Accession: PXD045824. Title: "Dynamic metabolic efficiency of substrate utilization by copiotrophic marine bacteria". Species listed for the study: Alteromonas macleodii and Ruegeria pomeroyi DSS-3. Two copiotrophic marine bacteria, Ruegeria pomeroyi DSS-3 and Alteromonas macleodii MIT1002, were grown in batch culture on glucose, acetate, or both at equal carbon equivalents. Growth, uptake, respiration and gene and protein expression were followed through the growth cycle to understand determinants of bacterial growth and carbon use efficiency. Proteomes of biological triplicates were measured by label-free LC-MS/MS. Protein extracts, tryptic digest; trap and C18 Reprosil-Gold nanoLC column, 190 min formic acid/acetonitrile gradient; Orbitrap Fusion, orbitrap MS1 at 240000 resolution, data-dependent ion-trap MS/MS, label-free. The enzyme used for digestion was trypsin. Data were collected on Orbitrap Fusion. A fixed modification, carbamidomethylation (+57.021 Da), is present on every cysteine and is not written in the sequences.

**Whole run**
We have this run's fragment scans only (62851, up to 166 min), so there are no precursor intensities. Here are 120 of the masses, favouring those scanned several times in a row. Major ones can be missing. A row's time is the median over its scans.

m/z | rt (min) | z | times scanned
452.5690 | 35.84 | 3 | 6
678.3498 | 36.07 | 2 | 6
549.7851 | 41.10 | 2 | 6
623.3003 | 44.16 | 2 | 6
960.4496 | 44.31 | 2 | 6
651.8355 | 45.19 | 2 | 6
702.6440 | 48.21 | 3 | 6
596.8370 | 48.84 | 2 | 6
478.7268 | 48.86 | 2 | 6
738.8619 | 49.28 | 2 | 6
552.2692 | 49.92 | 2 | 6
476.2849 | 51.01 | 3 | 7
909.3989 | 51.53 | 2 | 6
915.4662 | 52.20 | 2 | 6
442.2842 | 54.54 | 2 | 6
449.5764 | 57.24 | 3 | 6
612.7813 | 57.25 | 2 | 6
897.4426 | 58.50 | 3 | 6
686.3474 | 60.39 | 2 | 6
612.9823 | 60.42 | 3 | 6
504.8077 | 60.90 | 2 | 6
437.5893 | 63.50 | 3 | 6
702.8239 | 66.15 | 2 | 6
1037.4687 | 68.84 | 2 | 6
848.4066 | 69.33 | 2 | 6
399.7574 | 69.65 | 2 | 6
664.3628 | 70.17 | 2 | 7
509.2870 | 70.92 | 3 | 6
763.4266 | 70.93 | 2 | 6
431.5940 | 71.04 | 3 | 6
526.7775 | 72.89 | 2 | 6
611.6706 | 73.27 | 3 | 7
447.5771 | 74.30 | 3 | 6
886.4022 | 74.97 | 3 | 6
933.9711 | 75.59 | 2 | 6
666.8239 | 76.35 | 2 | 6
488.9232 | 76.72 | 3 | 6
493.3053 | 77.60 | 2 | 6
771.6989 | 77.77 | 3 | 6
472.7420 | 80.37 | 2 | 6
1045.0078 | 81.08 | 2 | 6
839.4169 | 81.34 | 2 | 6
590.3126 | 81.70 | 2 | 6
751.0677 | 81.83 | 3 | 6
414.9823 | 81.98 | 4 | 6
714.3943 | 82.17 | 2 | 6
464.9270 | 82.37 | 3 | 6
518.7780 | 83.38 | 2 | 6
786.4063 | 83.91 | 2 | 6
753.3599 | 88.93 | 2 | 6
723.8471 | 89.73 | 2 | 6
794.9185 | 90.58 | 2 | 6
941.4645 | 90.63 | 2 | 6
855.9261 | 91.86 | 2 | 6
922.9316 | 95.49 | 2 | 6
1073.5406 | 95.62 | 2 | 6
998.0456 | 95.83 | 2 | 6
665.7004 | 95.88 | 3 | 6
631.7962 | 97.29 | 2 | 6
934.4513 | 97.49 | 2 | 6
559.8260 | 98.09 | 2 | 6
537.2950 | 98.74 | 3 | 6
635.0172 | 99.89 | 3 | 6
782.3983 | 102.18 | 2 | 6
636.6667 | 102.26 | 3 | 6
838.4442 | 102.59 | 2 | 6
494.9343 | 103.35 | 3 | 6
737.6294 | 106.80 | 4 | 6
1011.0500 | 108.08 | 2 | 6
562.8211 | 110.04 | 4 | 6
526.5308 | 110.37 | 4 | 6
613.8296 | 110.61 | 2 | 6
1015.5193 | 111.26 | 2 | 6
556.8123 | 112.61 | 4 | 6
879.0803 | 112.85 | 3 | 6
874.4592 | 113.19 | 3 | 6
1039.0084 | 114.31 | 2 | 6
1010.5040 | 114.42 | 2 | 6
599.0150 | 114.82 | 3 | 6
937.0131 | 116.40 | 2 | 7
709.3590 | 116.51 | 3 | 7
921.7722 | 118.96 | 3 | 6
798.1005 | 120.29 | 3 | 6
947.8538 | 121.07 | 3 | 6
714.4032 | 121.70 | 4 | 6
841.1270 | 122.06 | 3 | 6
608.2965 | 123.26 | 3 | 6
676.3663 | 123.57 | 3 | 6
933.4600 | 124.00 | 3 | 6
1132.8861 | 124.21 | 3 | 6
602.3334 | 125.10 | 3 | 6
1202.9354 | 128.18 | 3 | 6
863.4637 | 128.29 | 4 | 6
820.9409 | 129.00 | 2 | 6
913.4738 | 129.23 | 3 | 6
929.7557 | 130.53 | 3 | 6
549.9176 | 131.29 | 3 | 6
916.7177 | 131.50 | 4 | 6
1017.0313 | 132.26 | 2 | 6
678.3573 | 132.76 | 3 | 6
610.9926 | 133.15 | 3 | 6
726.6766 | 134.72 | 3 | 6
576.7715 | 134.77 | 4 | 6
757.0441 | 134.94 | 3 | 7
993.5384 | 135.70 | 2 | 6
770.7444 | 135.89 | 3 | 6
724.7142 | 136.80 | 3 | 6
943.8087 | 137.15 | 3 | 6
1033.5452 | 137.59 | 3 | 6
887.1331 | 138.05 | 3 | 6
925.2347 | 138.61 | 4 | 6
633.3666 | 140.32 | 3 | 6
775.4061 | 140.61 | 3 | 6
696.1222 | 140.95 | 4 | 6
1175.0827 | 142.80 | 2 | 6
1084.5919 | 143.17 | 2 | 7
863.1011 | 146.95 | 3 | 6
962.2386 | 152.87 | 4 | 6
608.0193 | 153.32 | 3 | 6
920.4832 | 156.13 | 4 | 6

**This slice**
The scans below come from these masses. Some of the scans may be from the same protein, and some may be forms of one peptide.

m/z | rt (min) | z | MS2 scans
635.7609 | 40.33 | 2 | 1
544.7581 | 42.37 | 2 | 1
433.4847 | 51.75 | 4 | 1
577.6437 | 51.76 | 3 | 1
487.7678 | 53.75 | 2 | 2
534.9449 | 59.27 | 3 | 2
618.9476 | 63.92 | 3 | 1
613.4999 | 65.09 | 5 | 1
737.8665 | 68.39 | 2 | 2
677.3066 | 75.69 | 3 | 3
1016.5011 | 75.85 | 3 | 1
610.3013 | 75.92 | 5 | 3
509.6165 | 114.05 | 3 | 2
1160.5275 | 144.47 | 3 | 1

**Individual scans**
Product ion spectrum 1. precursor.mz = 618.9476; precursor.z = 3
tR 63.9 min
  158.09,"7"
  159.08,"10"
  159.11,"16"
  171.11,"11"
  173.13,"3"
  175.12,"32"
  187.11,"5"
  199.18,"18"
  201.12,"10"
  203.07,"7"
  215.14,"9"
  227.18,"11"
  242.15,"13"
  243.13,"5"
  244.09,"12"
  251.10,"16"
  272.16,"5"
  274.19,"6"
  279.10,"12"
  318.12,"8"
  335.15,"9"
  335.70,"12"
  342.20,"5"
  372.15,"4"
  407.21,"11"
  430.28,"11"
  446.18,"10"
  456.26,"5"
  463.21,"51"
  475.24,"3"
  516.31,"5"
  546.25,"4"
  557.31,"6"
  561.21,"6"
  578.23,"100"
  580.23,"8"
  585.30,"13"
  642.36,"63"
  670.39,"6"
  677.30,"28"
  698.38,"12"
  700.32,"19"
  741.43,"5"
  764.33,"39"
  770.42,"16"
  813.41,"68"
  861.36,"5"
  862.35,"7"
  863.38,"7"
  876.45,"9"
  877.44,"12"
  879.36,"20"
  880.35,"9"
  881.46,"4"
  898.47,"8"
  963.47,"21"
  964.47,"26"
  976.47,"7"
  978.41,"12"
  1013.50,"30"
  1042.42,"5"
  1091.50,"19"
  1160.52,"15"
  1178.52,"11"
Peak identities: 158.09 -> y1-NH3, 159.11 -> int SV-CO, 171.11 -> b2, 175.12 -> y1, 187.11 -> int SV, 203.07 -> int DS, 215.14 -> int EI-CO, 243.13 -> int EI, 244.09 -> int DQ, 251.10 -> int DY-CO, 272.16 -> a3, 279.10 -> int DY, 318.12 -> y2-NH3, 335.15 -> y2, 407.21 -> b7 2+, 446.18 -> y3-NH3, 456.26 -> b4, 463.21 -> y3, 546.25 -> b9 2+, 557.31 -> a5, 561.21 -> y4-NH3, 578.23 -> y4, 585.30 -> b5, 670.39 -> a6, 677.30 -> y5, 698.38 -> b6, 764.33 -> y6, 813.41 -> b7, 879.36 -> y7, 976.47 -> b8, 1042.42 -> y8, 1091.50 -> b9, 1160.52 -> b10-H2O, 1178.52 -> b10
Candidate peptides:
1) LGEREIDYDSVDQCR (very high)

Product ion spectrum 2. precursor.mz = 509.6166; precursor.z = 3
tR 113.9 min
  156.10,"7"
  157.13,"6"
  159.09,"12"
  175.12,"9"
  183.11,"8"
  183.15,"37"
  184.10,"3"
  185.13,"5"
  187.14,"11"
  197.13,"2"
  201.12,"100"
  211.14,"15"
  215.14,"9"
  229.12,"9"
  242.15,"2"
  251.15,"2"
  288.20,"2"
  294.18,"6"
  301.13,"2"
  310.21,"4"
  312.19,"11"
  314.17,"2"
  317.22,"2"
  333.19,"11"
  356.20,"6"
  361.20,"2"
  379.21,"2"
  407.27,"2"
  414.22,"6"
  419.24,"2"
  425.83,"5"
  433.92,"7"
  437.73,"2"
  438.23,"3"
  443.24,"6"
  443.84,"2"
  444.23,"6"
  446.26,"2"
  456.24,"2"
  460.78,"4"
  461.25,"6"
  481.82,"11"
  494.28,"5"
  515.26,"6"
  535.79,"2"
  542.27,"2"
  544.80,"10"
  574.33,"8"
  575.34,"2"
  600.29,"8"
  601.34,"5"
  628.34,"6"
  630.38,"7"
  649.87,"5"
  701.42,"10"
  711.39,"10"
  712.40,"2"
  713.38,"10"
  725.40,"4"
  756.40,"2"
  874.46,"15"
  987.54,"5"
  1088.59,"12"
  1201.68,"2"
Peak identities: 159.09 -> imm. W, 183.15 -> int LP-CO, 187.14 -> int LT-CO, 197.13 -> int LT-H2O, 201.12 -> a2, 211.14 -> int LP, 215.14 -> int LT, 229.12 -> b2, 242.15 -> int IQ, 251.15 -> int HI, 294.18 -> int PLT-H2O, 301.13 -> int YH, 312.19 -> int PLT, 333.19 -> y2, 356.20 -> y5 2+, 379.21 -> int HIQ, 437.73 -> y6 2+, 438.23 -> y6 2+ M+1, 443.24 -> y3-H2O, 444.23 -> y3-NH3, 461.25 -> y3, 494.28 -> y7 2+, 515.26 -> int TLYH, 535.79 -> y8-H2O 2+, 542.27 -> int YHIQ, 544.80 -> y8 2+, 574.33 -> y4, 601.34 -> y9 2+, 649.87 -> y10 2+, 711.39 -> y5, 725.40 -> int PLTLYH, 874.46 -> y6, 987.54 -> y7, 1088.59 -> y8, 1201.68 -> y9
Candidate peptides:
1) DLPLTLYHIQWK (very high)

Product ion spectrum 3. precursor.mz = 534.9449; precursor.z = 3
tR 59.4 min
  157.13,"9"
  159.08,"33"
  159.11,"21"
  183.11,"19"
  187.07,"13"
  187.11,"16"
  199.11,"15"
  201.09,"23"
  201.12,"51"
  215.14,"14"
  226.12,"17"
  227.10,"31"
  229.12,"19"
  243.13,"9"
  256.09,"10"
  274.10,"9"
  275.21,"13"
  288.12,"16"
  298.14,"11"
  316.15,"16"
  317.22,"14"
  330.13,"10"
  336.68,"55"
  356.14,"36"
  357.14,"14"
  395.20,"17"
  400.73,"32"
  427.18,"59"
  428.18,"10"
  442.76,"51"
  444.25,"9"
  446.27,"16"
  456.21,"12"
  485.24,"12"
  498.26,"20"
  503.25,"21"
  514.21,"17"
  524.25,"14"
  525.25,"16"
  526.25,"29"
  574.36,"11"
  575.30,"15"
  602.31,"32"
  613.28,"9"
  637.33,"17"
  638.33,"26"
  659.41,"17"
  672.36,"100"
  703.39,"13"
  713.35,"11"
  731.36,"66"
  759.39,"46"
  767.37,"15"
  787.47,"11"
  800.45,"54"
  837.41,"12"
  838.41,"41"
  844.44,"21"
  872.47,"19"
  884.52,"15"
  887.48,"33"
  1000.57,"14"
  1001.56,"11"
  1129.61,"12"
Peak identities: 159.11 -> y3 2+, 256.09 -> int GES-H2O, 274.10 -> int GES, 288.12 -> int TGE, 298.14 -> int ESV-H2O, 316.15 -> int ESV, 317.22 -> y3, 330.13 -> int EEA, 336.68 -> y6 2+, 356.14 -> int PEE, 427.18 -> int PEEA, 485.24 -> b5-H2O, 503.25 -> b5, 526.25 -> int PEEAV, 575.30 -> y5, 602.31 -> b6, 672.36 -> y6, 713.35 -> b7-H2O, 731.36 -> b7, 759.39 -> y7, 844.44 -> b8, 872.47 -> y8
Candidate peptides:
1) KTGESVELSPEEAVK (high)

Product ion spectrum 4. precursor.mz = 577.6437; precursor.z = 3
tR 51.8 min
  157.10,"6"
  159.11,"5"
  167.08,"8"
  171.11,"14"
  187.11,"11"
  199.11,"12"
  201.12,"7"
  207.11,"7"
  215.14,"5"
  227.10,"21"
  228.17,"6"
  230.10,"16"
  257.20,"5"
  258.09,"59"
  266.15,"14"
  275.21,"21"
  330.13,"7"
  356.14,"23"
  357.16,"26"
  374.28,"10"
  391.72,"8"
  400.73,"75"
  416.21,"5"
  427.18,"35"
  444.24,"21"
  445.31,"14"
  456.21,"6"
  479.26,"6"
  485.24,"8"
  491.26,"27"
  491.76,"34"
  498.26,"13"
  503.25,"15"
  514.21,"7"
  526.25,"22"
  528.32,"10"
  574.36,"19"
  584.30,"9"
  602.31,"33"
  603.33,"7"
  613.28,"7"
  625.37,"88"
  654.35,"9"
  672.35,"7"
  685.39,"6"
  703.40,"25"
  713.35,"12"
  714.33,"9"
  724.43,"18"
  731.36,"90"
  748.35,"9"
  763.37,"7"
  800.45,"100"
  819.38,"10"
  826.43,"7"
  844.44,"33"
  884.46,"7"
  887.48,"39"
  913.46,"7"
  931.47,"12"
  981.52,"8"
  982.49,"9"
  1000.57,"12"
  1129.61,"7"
Compared with scan 3, this peptide measures about 128.10 Da heavier. Recurring here: that scan's b5, b6, b7 and b8. Shifted by that mass, divided by the ion's charge: that scan's y3 to 445.31 (y4 here), y5 to 703.40 (y6 here), y6 to 800.45 (y7 here), y6 2+ to 400.73 (y7 2+ here), y7 to 887.48 (y8 here).
Peak identities: 159.11 -> int SV-CO, 187.11 -> int SV, 199.11 -> int PE-CO, 201.12 -> int LS, 227.10 -> int PE, 228.17 -> int VK, 257.20 -> y2-H2O, 275.21 -> y2, 330.13 -> int EEA, 356.14 -> int PEE, 374.28 -> y3, 391.72 -> y7-H2O 2+, 400.73 -> y7 2+, 416.21 -> b4, 427.18 -> int PEEA, 444.24 -> y8 2+, 445.31 -> y4, 485.24 -> b5-H2O, 503.25 -> b5, 526.25 -> int PEEAV, 574.36 -> y5, 584.30 -> b6-H2O, 602.31 -> b6, 654.35 -> int PEEAVK, 685.39 -> y6-H2O, 703.40 -> y6, 713.35 -> b7-H2O, 714.33 -> b7-NH3, 731.36 -> b7, 800.45 -> y7, 826.43 -> b8-H2O, 844.44 -> b8, 887.48 -> y8, 913.46 -> b9-H2O, 931.47 -> b9, 1000.57 -> y9, 1129.61 -> y10
Candidate peptides:
1) KTGESVELSPEEAVKK (very high)
Probable second peptide in the scan: AVPCVPPGQVK, 2+, precursor 576.31. Ions: 171.11 -> b2, 528.32 -> y5, 625.37 -> y6, 724.43 -> y7, 884.46 -> y8, 981.52 -> y9

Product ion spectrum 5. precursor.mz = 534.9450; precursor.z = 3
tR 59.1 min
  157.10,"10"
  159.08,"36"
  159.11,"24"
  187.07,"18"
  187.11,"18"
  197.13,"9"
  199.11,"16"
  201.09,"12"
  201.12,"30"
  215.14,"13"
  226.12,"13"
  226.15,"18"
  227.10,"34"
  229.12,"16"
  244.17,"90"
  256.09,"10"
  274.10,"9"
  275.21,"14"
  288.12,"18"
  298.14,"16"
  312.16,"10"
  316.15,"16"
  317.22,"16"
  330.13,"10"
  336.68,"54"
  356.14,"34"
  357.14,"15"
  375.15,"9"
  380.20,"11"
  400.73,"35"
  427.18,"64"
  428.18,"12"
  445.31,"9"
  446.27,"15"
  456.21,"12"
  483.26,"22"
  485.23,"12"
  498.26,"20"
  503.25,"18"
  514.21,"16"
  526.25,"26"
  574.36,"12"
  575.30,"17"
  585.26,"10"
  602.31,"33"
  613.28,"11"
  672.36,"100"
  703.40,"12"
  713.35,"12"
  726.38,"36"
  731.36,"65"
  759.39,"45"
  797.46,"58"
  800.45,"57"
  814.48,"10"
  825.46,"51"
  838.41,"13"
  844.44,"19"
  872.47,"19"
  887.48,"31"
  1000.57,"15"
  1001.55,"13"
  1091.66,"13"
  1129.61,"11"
The same precursor as scan 3 and at about the same time. Shared peaks include that scan's b8, y3, y3 2+, y5, y6, y6 2+, y7 and y8.
Peak identities: 159.11 -> y3 2+, 256.09 -> int GES-H2O, 274.10 -> int GES, 288.12 -> int TGE, 298.14 -> int ESV-H2O, 316.15 -> int ESV, 317.22 -> y3, 330.13 -> int EEA, 336.68 -> y6 2+, 356.14 -> int PEE, 375.15 -> int TGES, 380.20 -> y7 2+, 427.18 -> int PEEA, 485.23 -> b5-H2O, 503.25 -> b5, 526.25 -> int PEEAV, 575.30 -> y5, 602.31 -> b6, 672.36 -> y6, 713.35 -> b7-H2O, 731.36 -> b7, 759.39 -> y7, 844.44 -> b8, 872.47 -> y8
Candidate peptides:
1) KTGESVELSPEEAVK (low)
2) TGESVELSPEEAVKK (very low)

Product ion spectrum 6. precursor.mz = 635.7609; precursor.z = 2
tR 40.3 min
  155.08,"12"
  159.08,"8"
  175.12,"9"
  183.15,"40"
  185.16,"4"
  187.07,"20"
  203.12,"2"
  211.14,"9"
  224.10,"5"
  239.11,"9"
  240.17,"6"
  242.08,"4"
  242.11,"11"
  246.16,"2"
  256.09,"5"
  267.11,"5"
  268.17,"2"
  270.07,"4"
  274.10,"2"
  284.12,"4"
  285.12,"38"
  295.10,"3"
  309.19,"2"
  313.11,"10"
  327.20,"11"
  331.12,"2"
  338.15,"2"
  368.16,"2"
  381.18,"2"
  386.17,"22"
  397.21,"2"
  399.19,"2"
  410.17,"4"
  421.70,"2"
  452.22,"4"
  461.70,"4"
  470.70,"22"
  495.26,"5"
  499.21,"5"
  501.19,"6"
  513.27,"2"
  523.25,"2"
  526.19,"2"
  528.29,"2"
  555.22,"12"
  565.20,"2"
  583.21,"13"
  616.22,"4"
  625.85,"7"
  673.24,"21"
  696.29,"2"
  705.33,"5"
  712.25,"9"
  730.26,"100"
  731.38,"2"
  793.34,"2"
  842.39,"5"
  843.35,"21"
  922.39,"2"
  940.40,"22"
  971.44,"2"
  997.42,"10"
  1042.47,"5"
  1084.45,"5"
Peak identities: 155.08 -> int GP, 159.08 -> a2, 183.15 -> int PI-CO, 187.07 -> b2, 211.14 -> int PI, 224.10 -> int SGP-H2O, 239.11 -> int TH, 242.11 -> int SGP, 256.09 -> b3-H2O, 267.11 -> y2-H2O, 268.17 -> int GPI, 274.10 -> b3, 285.12 -> y2, 313.11 -> b4-H2O, 331.12 -> b4, 368.16 -> y3-H2O, 386.17 -> y3, 410.17 -> b5-H2O, 461.70 -> y9-H2O 2+, 470.70 -> y9 2+, 499.21 -> y10 2+, 501.19 -> y4, 523.25 -> b6-H2O, 616.22 -> y5, 673.24 -> y6, 712.25 -> y7-H2O, 730.26 -> y7, 843.35 -> y8, 922.39 -> y9-H2O, 940.40 -> y9, 997.42 -> y10, 1084.45 -> y11
Candidate peptides:
1) ADSGPIGGDDTHE (very high)

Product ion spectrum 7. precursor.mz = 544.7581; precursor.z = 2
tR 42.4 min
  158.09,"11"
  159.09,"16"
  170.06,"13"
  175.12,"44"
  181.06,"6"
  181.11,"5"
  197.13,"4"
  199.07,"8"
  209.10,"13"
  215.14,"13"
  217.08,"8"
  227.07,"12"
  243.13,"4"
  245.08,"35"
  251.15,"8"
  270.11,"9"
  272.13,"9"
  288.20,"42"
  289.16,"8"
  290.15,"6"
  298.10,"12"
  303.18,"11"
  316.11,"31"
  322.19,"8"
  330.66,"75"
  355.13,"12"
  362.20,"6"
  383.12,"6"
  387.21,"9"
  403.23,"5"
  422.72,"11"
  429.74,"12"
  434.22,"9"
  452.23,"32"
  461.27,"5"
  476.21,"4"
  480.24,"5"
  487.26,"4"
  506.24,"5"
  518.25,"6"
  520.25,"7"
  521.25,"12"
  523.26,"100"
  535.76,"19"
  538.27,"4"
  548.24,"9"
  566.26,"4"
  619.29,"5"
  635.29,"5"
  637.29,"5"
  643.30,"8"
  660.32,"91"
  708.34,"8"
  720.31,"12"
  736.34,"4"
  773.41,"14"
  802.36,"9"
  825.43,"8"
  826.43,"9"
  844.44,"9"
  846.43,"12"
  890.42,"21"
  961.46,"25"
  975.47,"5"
Peak identities: 158.09 -> y1-NH3, 175.12 -> y1, 181.11 -> int HA-CO, 209.10 -> int HA, 217.08 -> a2, 227.07 -> b2-H2O, 245.08 -> b2, 251.15 -> int LH, 272.13 -> y2-NH3, 289.16 -> y2, 298.10 -> b3-H2O, 316.11 -> b3, 322.19 -> int ALH, 330.66 -> y5 2+, 387.21 -> y6 2+, 422.72 -> y7 2+, 452.23 -> y3, 480.24 -> y8 2+, 506.24 -> y4-NH3, 523.26 -> y4, 535.76 -> p-H2O 2+, 548.24 -> b5-H2O, 566.26 -> b5, 619.29 -> b6-H2O, 637.29 -> b6, 643.30 -> y5-NH3, 660.32 -> y5, 773.41 -> y6, 844.44 -> y7
Candidate peptides:
1) EDALHAYNR (very high)
Probable second peptide in the scan: IEGDNVVGASK, 2+, precursor 544.78. Ions: 243.13 -> b2, 362.20 -> y4, 461.27 -> y5, 846.43 -> y9, 975.47 -> y10

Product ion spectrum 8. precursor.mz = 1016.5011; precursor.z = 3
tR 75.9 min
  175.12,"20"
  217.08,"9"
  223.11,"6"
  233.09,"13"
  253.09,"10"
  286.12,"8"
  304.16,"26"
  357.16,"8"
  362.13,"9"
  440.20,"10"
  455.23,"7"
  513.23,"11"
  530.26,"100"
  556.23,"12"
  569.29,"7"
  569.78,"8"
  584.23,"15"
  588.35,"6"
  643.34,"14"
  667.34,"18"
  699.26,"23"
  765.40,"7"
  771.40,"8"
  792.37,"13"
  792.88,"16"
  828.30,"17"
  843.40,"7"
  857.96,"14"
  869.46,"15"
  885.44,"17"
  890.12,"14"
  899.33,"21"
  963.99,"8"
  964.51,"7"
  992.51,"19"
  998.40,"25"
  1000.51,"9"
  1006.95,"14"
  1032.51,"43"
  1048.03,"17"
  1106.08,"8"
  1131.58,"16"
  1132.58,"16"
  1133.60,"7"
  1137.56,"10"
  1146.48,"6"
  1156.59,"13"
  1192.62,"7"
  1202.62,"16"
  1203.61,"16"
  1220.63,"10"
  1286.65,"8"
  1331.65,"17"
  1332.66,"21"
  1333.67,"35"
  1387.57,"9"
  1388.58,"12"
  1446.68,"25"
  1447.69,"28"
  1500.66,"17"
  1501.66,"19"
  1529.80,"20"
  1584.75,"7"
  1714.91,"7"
Peak identities: 175.12 -> y1, 223.11 -> a2, 233.09 -> b2-H2O, 286.12 -> int PMG, 357.16 -> int PMGA, 362.13 -> b3-H2O, 569.29 -> y11 2+, 588.35 -> y6, 667.34 -> y13 2+, 765.40 -> y15 2+, 857.96 -> y17 2+, 869.46 -> y9, 890.12 -> y27 3+, 963.99 -> y19 2+, 992.51 -> y20 2+, 1000.51 -> y10, 1048.03 -> y21-NH3 2+, 1106.08 -> y22 2+, 1137.56 -> y11, 1156.59 -> y23 2+, 1220.63 -> y25 2+, 1333.67 -> y13, 1500.66 -> b15-H2O, 1501.66 -> b15-NH3, 1529.80 -> y15, 1714.91 -> y17
Candidate peptides:
1) YSEPMGATVQGPDGKPVPVHMGSHGIGVSR (high)
Probable second peptide in the scan: TDETHDEAVFNQIPEER, 2+, precursor 1015.46. Ions: 217.08 -> b2, 304.16 -> y2, 530.26 -> y4, 584.23 -> b5, 643.34 -> y5, 699.26 -> b6, 771.40 -> y6, 828.30 -> b7, 885.44 -> y7, 899.33 -> b8, 998.40 -> b9, 1032.51 -> y8, 1131.58 -> y9, 1202.62 -> y10, 1331.65 -> y11, 1387.57 -> b12, 1446.68 -> y12

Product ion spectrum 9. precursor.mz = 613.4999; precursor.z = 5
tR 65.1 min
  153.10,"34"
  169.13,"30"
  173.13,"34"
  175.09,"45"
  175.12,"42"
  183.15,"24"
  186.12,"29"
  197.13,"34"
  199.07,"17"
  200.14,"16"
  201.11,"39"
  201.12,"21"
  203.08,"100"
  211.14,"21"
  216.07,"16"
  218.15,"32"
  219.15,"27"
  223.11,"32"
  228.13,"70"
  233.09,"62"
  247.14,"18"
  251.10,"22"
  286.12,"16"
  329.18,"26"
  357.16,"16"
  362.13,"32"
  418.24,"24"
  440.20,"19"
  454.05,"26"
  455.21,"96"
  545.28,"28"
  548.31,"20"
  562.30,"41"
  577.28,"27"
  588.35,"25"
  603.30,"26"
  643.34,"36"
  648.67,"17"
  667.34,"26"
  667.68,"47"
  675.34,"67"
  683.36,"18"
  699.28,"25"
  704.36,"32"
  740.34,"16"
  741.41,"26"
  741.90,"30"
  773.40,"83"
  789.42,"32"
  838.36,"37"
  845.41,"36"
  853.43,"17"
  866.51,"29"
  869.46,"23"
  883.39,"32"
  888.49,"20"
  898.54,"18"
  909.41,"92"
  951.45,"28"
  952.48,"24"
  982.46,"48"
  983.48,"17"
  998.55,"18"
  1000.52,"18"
Against scan 8, this peptide measures about 15.98 Da heavier. Shared peaks include scan 8's y1, y6 and y9. Shifted by that mass, divided by the ion's charge: scan 8's y11 2+ to 577.28, y13 2+ to 675.34, y15 2+ to 773.40.
Peak identities: 175.12 -> y1, 223.11 -> a2, 228.13 -> int GIG, 233.09 -> b2-H2O, 251.10 -> b2, 286.12 -> int PMG, 329.18 -> int TVQ, 357.16 -> int PMGA, 362.13 -> b3-H2O, 418.24 -> y4, 545.28 -> y11-CH4SO 2+, 577.28 -> y11 2+, 588.35 -> y6, 643.34 -> y13-CH4SO 2+, 667.34 -> y20 3+, 667.68 -> y20 3+ M+1, 675.34 -> y13 2+, 773.40 -> y15 2+, 869.46 -> y9
Candidate peptides:
1) YSEPMGATVQGPDGKPVPVHM[Oxidation]GSHGIGVSR (high)

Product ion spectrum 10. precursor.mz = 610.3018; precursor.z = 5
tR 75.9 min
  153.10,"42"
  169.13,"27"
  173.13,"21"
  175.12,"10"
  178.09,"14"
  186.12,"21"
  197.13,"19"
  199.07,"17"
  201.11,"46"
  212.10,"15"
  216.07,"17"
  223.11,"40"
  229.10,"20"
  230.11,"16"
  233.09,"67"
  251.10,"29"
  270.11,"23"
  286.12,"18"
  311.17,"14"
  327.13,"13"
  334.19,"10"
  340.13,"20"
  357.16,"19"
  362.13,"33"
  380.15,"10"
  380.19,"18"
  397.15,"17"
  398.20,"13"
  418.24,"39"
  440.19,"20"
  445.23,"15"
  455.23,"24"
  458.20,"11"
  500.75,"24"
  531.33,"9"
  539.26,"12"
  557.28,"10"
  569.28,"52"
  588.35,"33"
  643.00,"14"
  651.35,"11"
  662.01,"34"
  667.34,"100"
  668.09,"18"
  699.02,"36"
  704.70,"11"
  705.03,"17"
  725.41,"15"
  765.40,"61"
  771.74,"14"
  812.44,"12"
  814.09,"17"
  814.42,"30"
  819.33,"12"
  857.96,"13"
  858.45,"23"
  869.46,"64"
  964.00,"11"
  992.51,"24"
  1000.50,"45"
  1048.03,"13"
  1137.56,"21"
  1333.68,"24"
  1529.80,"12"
The same neutral mass as scan 8, at another charge and at about the same time. Recurring here: scan 8's y11 2+, y13, y13 2+, y15, y15 2+, y17 2+, y19 2+ and y20 2+.
Peak identities: 169.13 -> int PV-CO, 175.12 -> y1, 186.12 -> int GK, 197.13 -> int PV, 201.11 -> int PM-CO, 212.10 -> int GAT-H2O, 223.11 -> a2, 229.10 -> int PM, 230.11 -> int GAT, 233.09 -> b2-H2O, 251.10 -> b2, 270.11 -> int GPD, 286.12 -> int PMG, 327.13 -> int GPDG, 334.19 -> int PVH, 357.16 -> int PMGA, 362.13 -> b3-H2O, 380.15 -> b3, 398.20 -> int PDGK, 418.24 -> y4, 445.23 -> y13 3+, 458.20 -> int PMGAT, 500.75 -> y10 2+, 531.33 -> y5, 569.28 -> y11 2+, 588.35 -> y6, 643.00 -> y19 3+, 662.01 -> y20 3+, 667.34 -> y13 2+, 704.70 -> y21 3+, 705.03 -> y21 3+ M+1, 725.41 -> y7, 765.40 -> y15 2+, 812.44 -> y8, 814.09 -> y25 3+, 814.42 -> y25 3+ M+1, 819.33 -> b8-H2O, 857.96 -> y17 2+, 858.45 -> y17 2+ M+1, 869.46 -> y9, 964.00 -> y19 2+, 992.51 -> y20 2+, 1000.50 -> y10, 1048.03 -> y21-NH3 2+, 1137.56 -> y11, 1333.68 -> y13, 1529.80 -> y15
Candidate peptides:
1) YSEPMGATVQGPDGKPVPVHMGSHGIGVSR (very high)

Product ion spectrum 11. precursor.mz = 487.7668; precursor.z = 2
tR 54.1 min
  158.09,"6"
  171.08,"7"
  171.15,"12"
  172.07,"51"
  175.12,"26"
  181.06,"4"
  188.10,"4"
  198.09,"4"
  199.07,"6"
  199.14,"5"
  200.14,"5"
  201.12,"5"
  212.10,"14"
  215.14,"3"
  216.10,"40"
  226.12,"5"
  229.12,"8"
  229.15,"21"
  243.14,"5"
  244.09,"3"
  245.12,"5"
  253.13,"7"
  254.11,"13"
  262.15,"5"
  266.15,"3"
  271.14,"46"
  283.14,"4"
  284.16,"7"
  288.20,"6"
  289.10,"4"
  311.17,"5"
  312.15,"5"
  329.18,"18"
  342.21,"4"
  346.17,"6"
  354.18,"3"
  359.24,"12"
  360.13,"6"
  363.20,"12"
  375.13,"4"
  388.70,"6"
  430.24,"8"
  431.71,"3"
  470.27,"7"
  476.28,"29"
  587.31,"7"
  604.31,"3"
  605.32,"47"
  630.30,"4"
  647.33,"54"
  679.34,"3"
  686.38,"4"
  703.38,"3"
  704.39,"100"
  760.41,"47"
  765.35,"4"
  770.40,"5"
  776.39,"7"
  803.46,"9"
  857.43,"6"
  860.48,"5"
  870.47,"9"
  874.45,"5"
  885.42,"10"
Peak identities: 158.09 -> y1-NH3, 171.15 -> int VV-CO, 172.07 -> b2, 175.12 -> y1, 199.14 -> int VV, 201.12 -> int VE-CO, 215.14 -> int LT, 229.12 -> int VE, 243.14 -> a3, 245.12 -> y2-NH3, 253.13 -> b3-H2O, 254.11 -> b3-NH3, 262.15 -> y2, 271.14 -> b3, 346.17 -> y3-NH3, 363.20 -> y3, 476.28 -> y4, 587.31 -> y5-H2O, 605.32 -> y5, 686.38 -> y6-H2O, 704.39 -> y6, 803.46 -> y7, 860.48 -> y8
Candidate peptides:
1) NGVVELTSR (very high)
Probable second peptide in the scan: TNLCQAIR, 2+, precursor 488.26. Ions: 216.10 -> b2, 288.20 -> y2, 329.18 -> b3, 359.24 -> y3, 647.33 -> y5, 760.41 -> y6, 874.45 -> y7

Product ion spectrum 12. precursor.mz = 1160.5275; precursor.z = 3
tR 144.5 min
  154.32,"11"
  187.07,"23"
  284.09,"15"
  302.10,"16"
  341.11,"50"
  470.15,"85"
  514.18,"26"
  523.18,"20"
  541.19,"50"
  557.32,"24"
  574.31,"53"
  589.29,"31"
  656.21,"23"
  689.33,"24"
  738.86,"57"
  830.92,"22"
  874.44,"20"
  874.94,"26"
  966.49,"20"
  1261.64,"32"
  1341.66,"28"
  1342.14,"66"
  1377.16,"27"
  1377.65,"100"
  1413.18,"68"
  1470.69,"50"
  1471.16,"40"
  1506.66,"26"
Peak identities: 187.07 -> int GE, 284.09 -> b3, 302.10 -> int DGE, 341.11 -> b4, 470.15 -> b5, 523.18 -> b6-H2O, 541.19 -> b6, 574.31 -> y4, 589.29 -> y9 2+, 656.21 -> b7, 689.33 -> y5, 738.86 -> y12 2+, 830.92 -> y14 2+, 874.44 -> y15 2+, 874.94 -> y15 2+ M+1, 966.49 -> y17 2+, 1261.64 -> y22 2+, 1341.66 -> y23 2+, 1377.16 -> y24 2+
Candidate peptides:
1) [Gln->pyro-Glu]-QGDGEADAACDQLYAALSAIGLEPLYDDRNER (high)

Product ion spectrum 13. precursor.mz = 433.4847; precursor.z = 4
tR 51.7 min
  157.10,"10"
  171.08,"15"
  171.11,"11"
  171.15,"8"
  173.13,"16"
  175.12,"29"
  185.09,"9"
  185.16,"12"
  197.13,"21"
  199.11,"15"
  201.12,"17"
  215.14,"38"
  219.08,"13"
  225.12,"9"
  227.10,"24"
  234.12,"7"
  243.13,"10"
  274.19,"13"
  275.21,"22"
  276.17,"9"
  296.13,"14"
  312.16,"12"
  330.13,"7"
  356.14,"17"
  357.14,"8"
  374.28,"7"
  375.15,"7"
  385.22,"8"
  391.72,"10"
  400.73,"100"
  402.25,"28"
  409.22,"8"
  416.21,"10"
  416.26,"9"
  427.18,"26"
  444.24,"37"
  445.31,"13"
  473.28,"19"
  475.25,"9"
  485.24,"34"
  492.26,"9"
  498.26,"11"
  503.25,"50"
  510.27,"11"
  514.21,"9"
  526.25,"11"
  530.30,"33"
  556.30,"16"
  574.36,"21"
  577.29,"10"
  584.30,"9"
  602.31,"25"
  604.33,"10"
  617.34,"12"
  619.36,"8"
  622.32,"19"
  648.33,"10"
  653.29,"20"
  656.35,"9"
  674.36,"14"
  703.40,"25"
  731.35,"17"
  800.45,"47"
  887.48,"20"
The same neutral mass as scan 4, in a different charge state and at about the same time. Shared peaks include scan 4's y3, y4, y5, y6, y7, y7 2+, y8 and y8 2+.
Peak identities: 157.10 -> int SP-CO, 171.11 -> int AV, 173.13 -> int LS-CO, 185.09 -> int SP, 199.11 -> int PE-CO, 201.12 -> int LS, 215.14 -> int EL-CO, 225.12 -> int EL-H2O, 227.10 -> int PE, 243.13 -> int EL, 275.21 -> y2, 330.13 -> int EEA, 356.14 -> int PEE, 374.28 -> y3, 375.15 -> int TGES, 391.72 -> y7-H2O 2+, 400.73 -> y7 2+, 416.21 -> b4, 427.18 -> int PEEA, 444.24 -> y8 2+, 445.31 -> y4, 475.25 -> a5, 485.24 -> b5-H2O, 503.25 -> b5, 526.25 -> int PEEAV, 556.30 -> y10-H2O 2+, 574.36 -> y5, 584.30 -> b6-H2O, 602.31 -> b6, 703.40 -> y6, 731.35 -> b7, 800.45 -> y7, 887.48 -> y8
Candidate peptides:
1) KTGESVELSPEEAVKK (very high)

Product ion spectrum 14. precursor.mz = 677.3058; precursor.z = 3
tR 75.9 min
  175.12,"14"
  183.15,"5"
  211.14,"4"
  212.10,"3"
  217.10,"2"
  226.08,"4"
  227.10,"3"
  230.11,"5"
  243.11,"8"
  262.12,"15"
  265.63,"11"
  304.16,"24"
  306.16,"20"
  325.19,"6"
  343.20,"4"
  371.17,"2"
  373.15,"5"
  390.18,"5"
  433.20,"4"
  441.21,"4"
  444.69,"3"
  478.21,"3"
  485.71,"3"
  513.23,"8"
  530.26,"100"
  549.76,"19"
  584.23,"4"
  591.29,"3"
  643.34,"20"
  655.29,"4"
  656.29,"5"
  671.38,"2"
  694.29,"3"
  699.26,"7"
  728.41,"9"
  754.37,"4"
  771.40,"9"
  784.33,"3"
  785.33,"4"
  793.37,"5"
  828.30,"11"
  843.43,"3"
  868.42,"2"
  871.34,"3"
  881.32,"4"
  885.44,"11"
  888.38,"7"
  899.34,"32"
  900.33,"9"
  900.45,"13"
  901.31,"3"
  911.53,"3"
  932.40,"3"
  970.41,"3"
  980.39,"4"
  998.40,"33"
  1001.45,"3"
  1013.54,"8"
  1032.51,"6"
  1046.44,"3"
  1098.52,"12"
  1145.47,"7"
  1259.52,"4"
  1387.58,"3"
Peak identities: 175.12 -> y1, 183.15 -> int IP-CO, 211.14 -> int IP, 227.10 -> int PE, 243.11 -> int NQ, 262.12 -> int FN, 265.63 -> y4 2+, 304.16 -> y2, 390.18 -> int FNQ, 433.20 -> y3, 513.23 -> y4-NH3, 530.26 -> y4, 584.23 -> b5, 643.34 -> y5, 694.29 -> b12 2+, 699.26 -> b6, 754.37 -> y6-NH3, 771.40 -> y6, 828.30 -> b7, 868.42 -> y7-NH3, 871.34 -> a8, 881.32 -> b8-H2O, 885.44 -> y7, 899.34 -> b8, 970.41 -> a9, 980.39 -> b9-H2O, 998.40 -> b9, 1032.51 -> y8, 1145.47 -> b10, 1259.52 -> b11, 1387.58 -> b12
Candidate peptides:
1) TDETHDEAVFNQIPEER (very high)

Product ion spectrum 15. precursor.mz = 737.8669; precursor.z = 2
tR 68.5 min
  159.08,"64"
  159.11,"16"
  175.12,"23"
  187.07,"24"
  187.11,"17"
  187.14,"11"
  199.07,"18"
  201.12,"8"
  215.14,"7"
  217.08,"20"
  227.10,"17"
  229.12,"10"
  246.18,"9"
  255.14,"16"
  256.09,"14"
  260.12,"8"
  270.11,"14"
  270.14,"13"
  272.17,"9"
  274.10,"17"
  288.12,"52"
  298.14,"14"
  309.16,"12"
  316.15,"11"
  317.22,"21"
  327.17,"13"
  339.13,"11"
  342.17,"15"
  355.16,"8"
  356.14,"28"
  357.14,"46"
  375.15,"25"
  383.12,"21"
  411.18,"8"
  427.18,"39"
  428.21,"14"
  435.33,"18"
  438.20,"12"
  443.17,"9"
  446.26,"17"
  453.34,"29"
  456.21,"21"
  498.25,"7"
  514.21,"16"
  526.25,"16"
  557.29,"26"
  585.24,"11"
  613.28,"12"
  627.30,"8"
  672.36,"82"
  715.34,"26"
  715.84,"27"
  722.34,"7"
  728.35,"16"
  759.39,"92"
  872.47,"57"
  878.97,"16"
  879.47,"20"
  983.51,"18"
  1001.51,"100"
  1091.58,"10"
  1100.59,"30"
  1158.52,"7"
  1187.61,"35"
Compared with scan 3, this peptide measures about 128.09 Da lighter. The peaks in common include scan 3's y3, y6, y7 and y8. Shifted by that mass: that scan's b5 to 375.15 (b4 here).
Peak identities: 159.08 -> b2, 159.11 -> int SV-CO, 187.07 -> int GE, 187.11 -> int SV, 199.07 -> int ES-H2O, 201.12 -> int LS, 217.08 -> int ES, 227.10 -> int PE, 229.12 -> int VE, 246.18 -> y2, 256.09 -> int GES-H2O, 260.12 -> a3, 270.11 -> b3-H2O, 274.10 -> int GES, 288.12 -> b3, 298.14 -> int ESV-H2O, 316.15 -> int ESV, 317.22 -> y3, 356.14 -> int PEE, 357.14 -> b4-H2O, 375.15 -> b4, 427.18 -> int PEEA, 443.17 -> int SPEE, 446.26 -> y4, 456.21 -> b5-H2O, 526.25 -> int PEEAV, 557.29 -> y5-H2O, 672.36 -> y6, 759.39 -> y7, 872.47 -> y8, 983.51 -> y9-H2O, 1001.51 -> y9, 1100.59 -> y10, 1158.52 -> b11, 1187.61 -> y11
Candidate peptides:
1) TGESVELSPEEAVK (very high)

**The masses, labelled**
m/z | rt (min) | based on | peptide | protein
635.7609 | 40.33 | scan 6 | ADSGPIGGDDTHE | proS
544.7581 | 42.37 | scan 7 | EDALHAYNR | proS
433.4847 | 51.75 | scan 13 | KTGESVELSPEEAVKK | proS
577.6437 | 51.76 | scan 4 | KTGESVELSPEEAVKK | proS
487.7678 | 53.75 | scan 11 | NGVVELTSR | proS
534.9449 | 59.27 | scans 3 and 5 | KTGESVELSPEEAVK | proS
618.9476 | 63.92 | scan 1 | LGEREIDYDSVDQCR | proS
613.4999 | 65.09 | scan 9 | YSEPMGATVQGPDGKPVPVHM[Oxidation]GSHGIGVSR | proS
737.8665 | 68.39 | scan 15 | TGESVELSPEEAVK | proS
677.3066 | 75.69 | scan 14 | TDETHDEAVFNQIPEER | proS
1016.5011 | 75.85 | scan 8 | YSEPMGATVQGPDGKPVPVHMGSHGIGVSR | proS
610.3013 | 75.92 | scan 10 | YSEPMGATVQGPDGKPVPVHMGSHGIGVSR | proS
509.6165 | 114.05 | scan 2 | DLPLTLYHIQWK | proS
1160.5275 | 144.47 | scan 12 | [Gln->pyro-Glu]-QGDGEADAACDQLYAALSAIGLEPLYDDRNER | proS

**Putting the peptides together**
- Scans 1, 2, 3, 4, 6, 7, 8, 9, 10, 11, 12, 13, 14 and 15: 11 peptides of Proline--tRNA ligase (proS, Q5LUD3). These scans cover residues 127-138, 168-176, 197-209, 232-246, 259-275, 294-323, 356-387 and 413-437 of its 464 residues. Scan 5 may belong here too.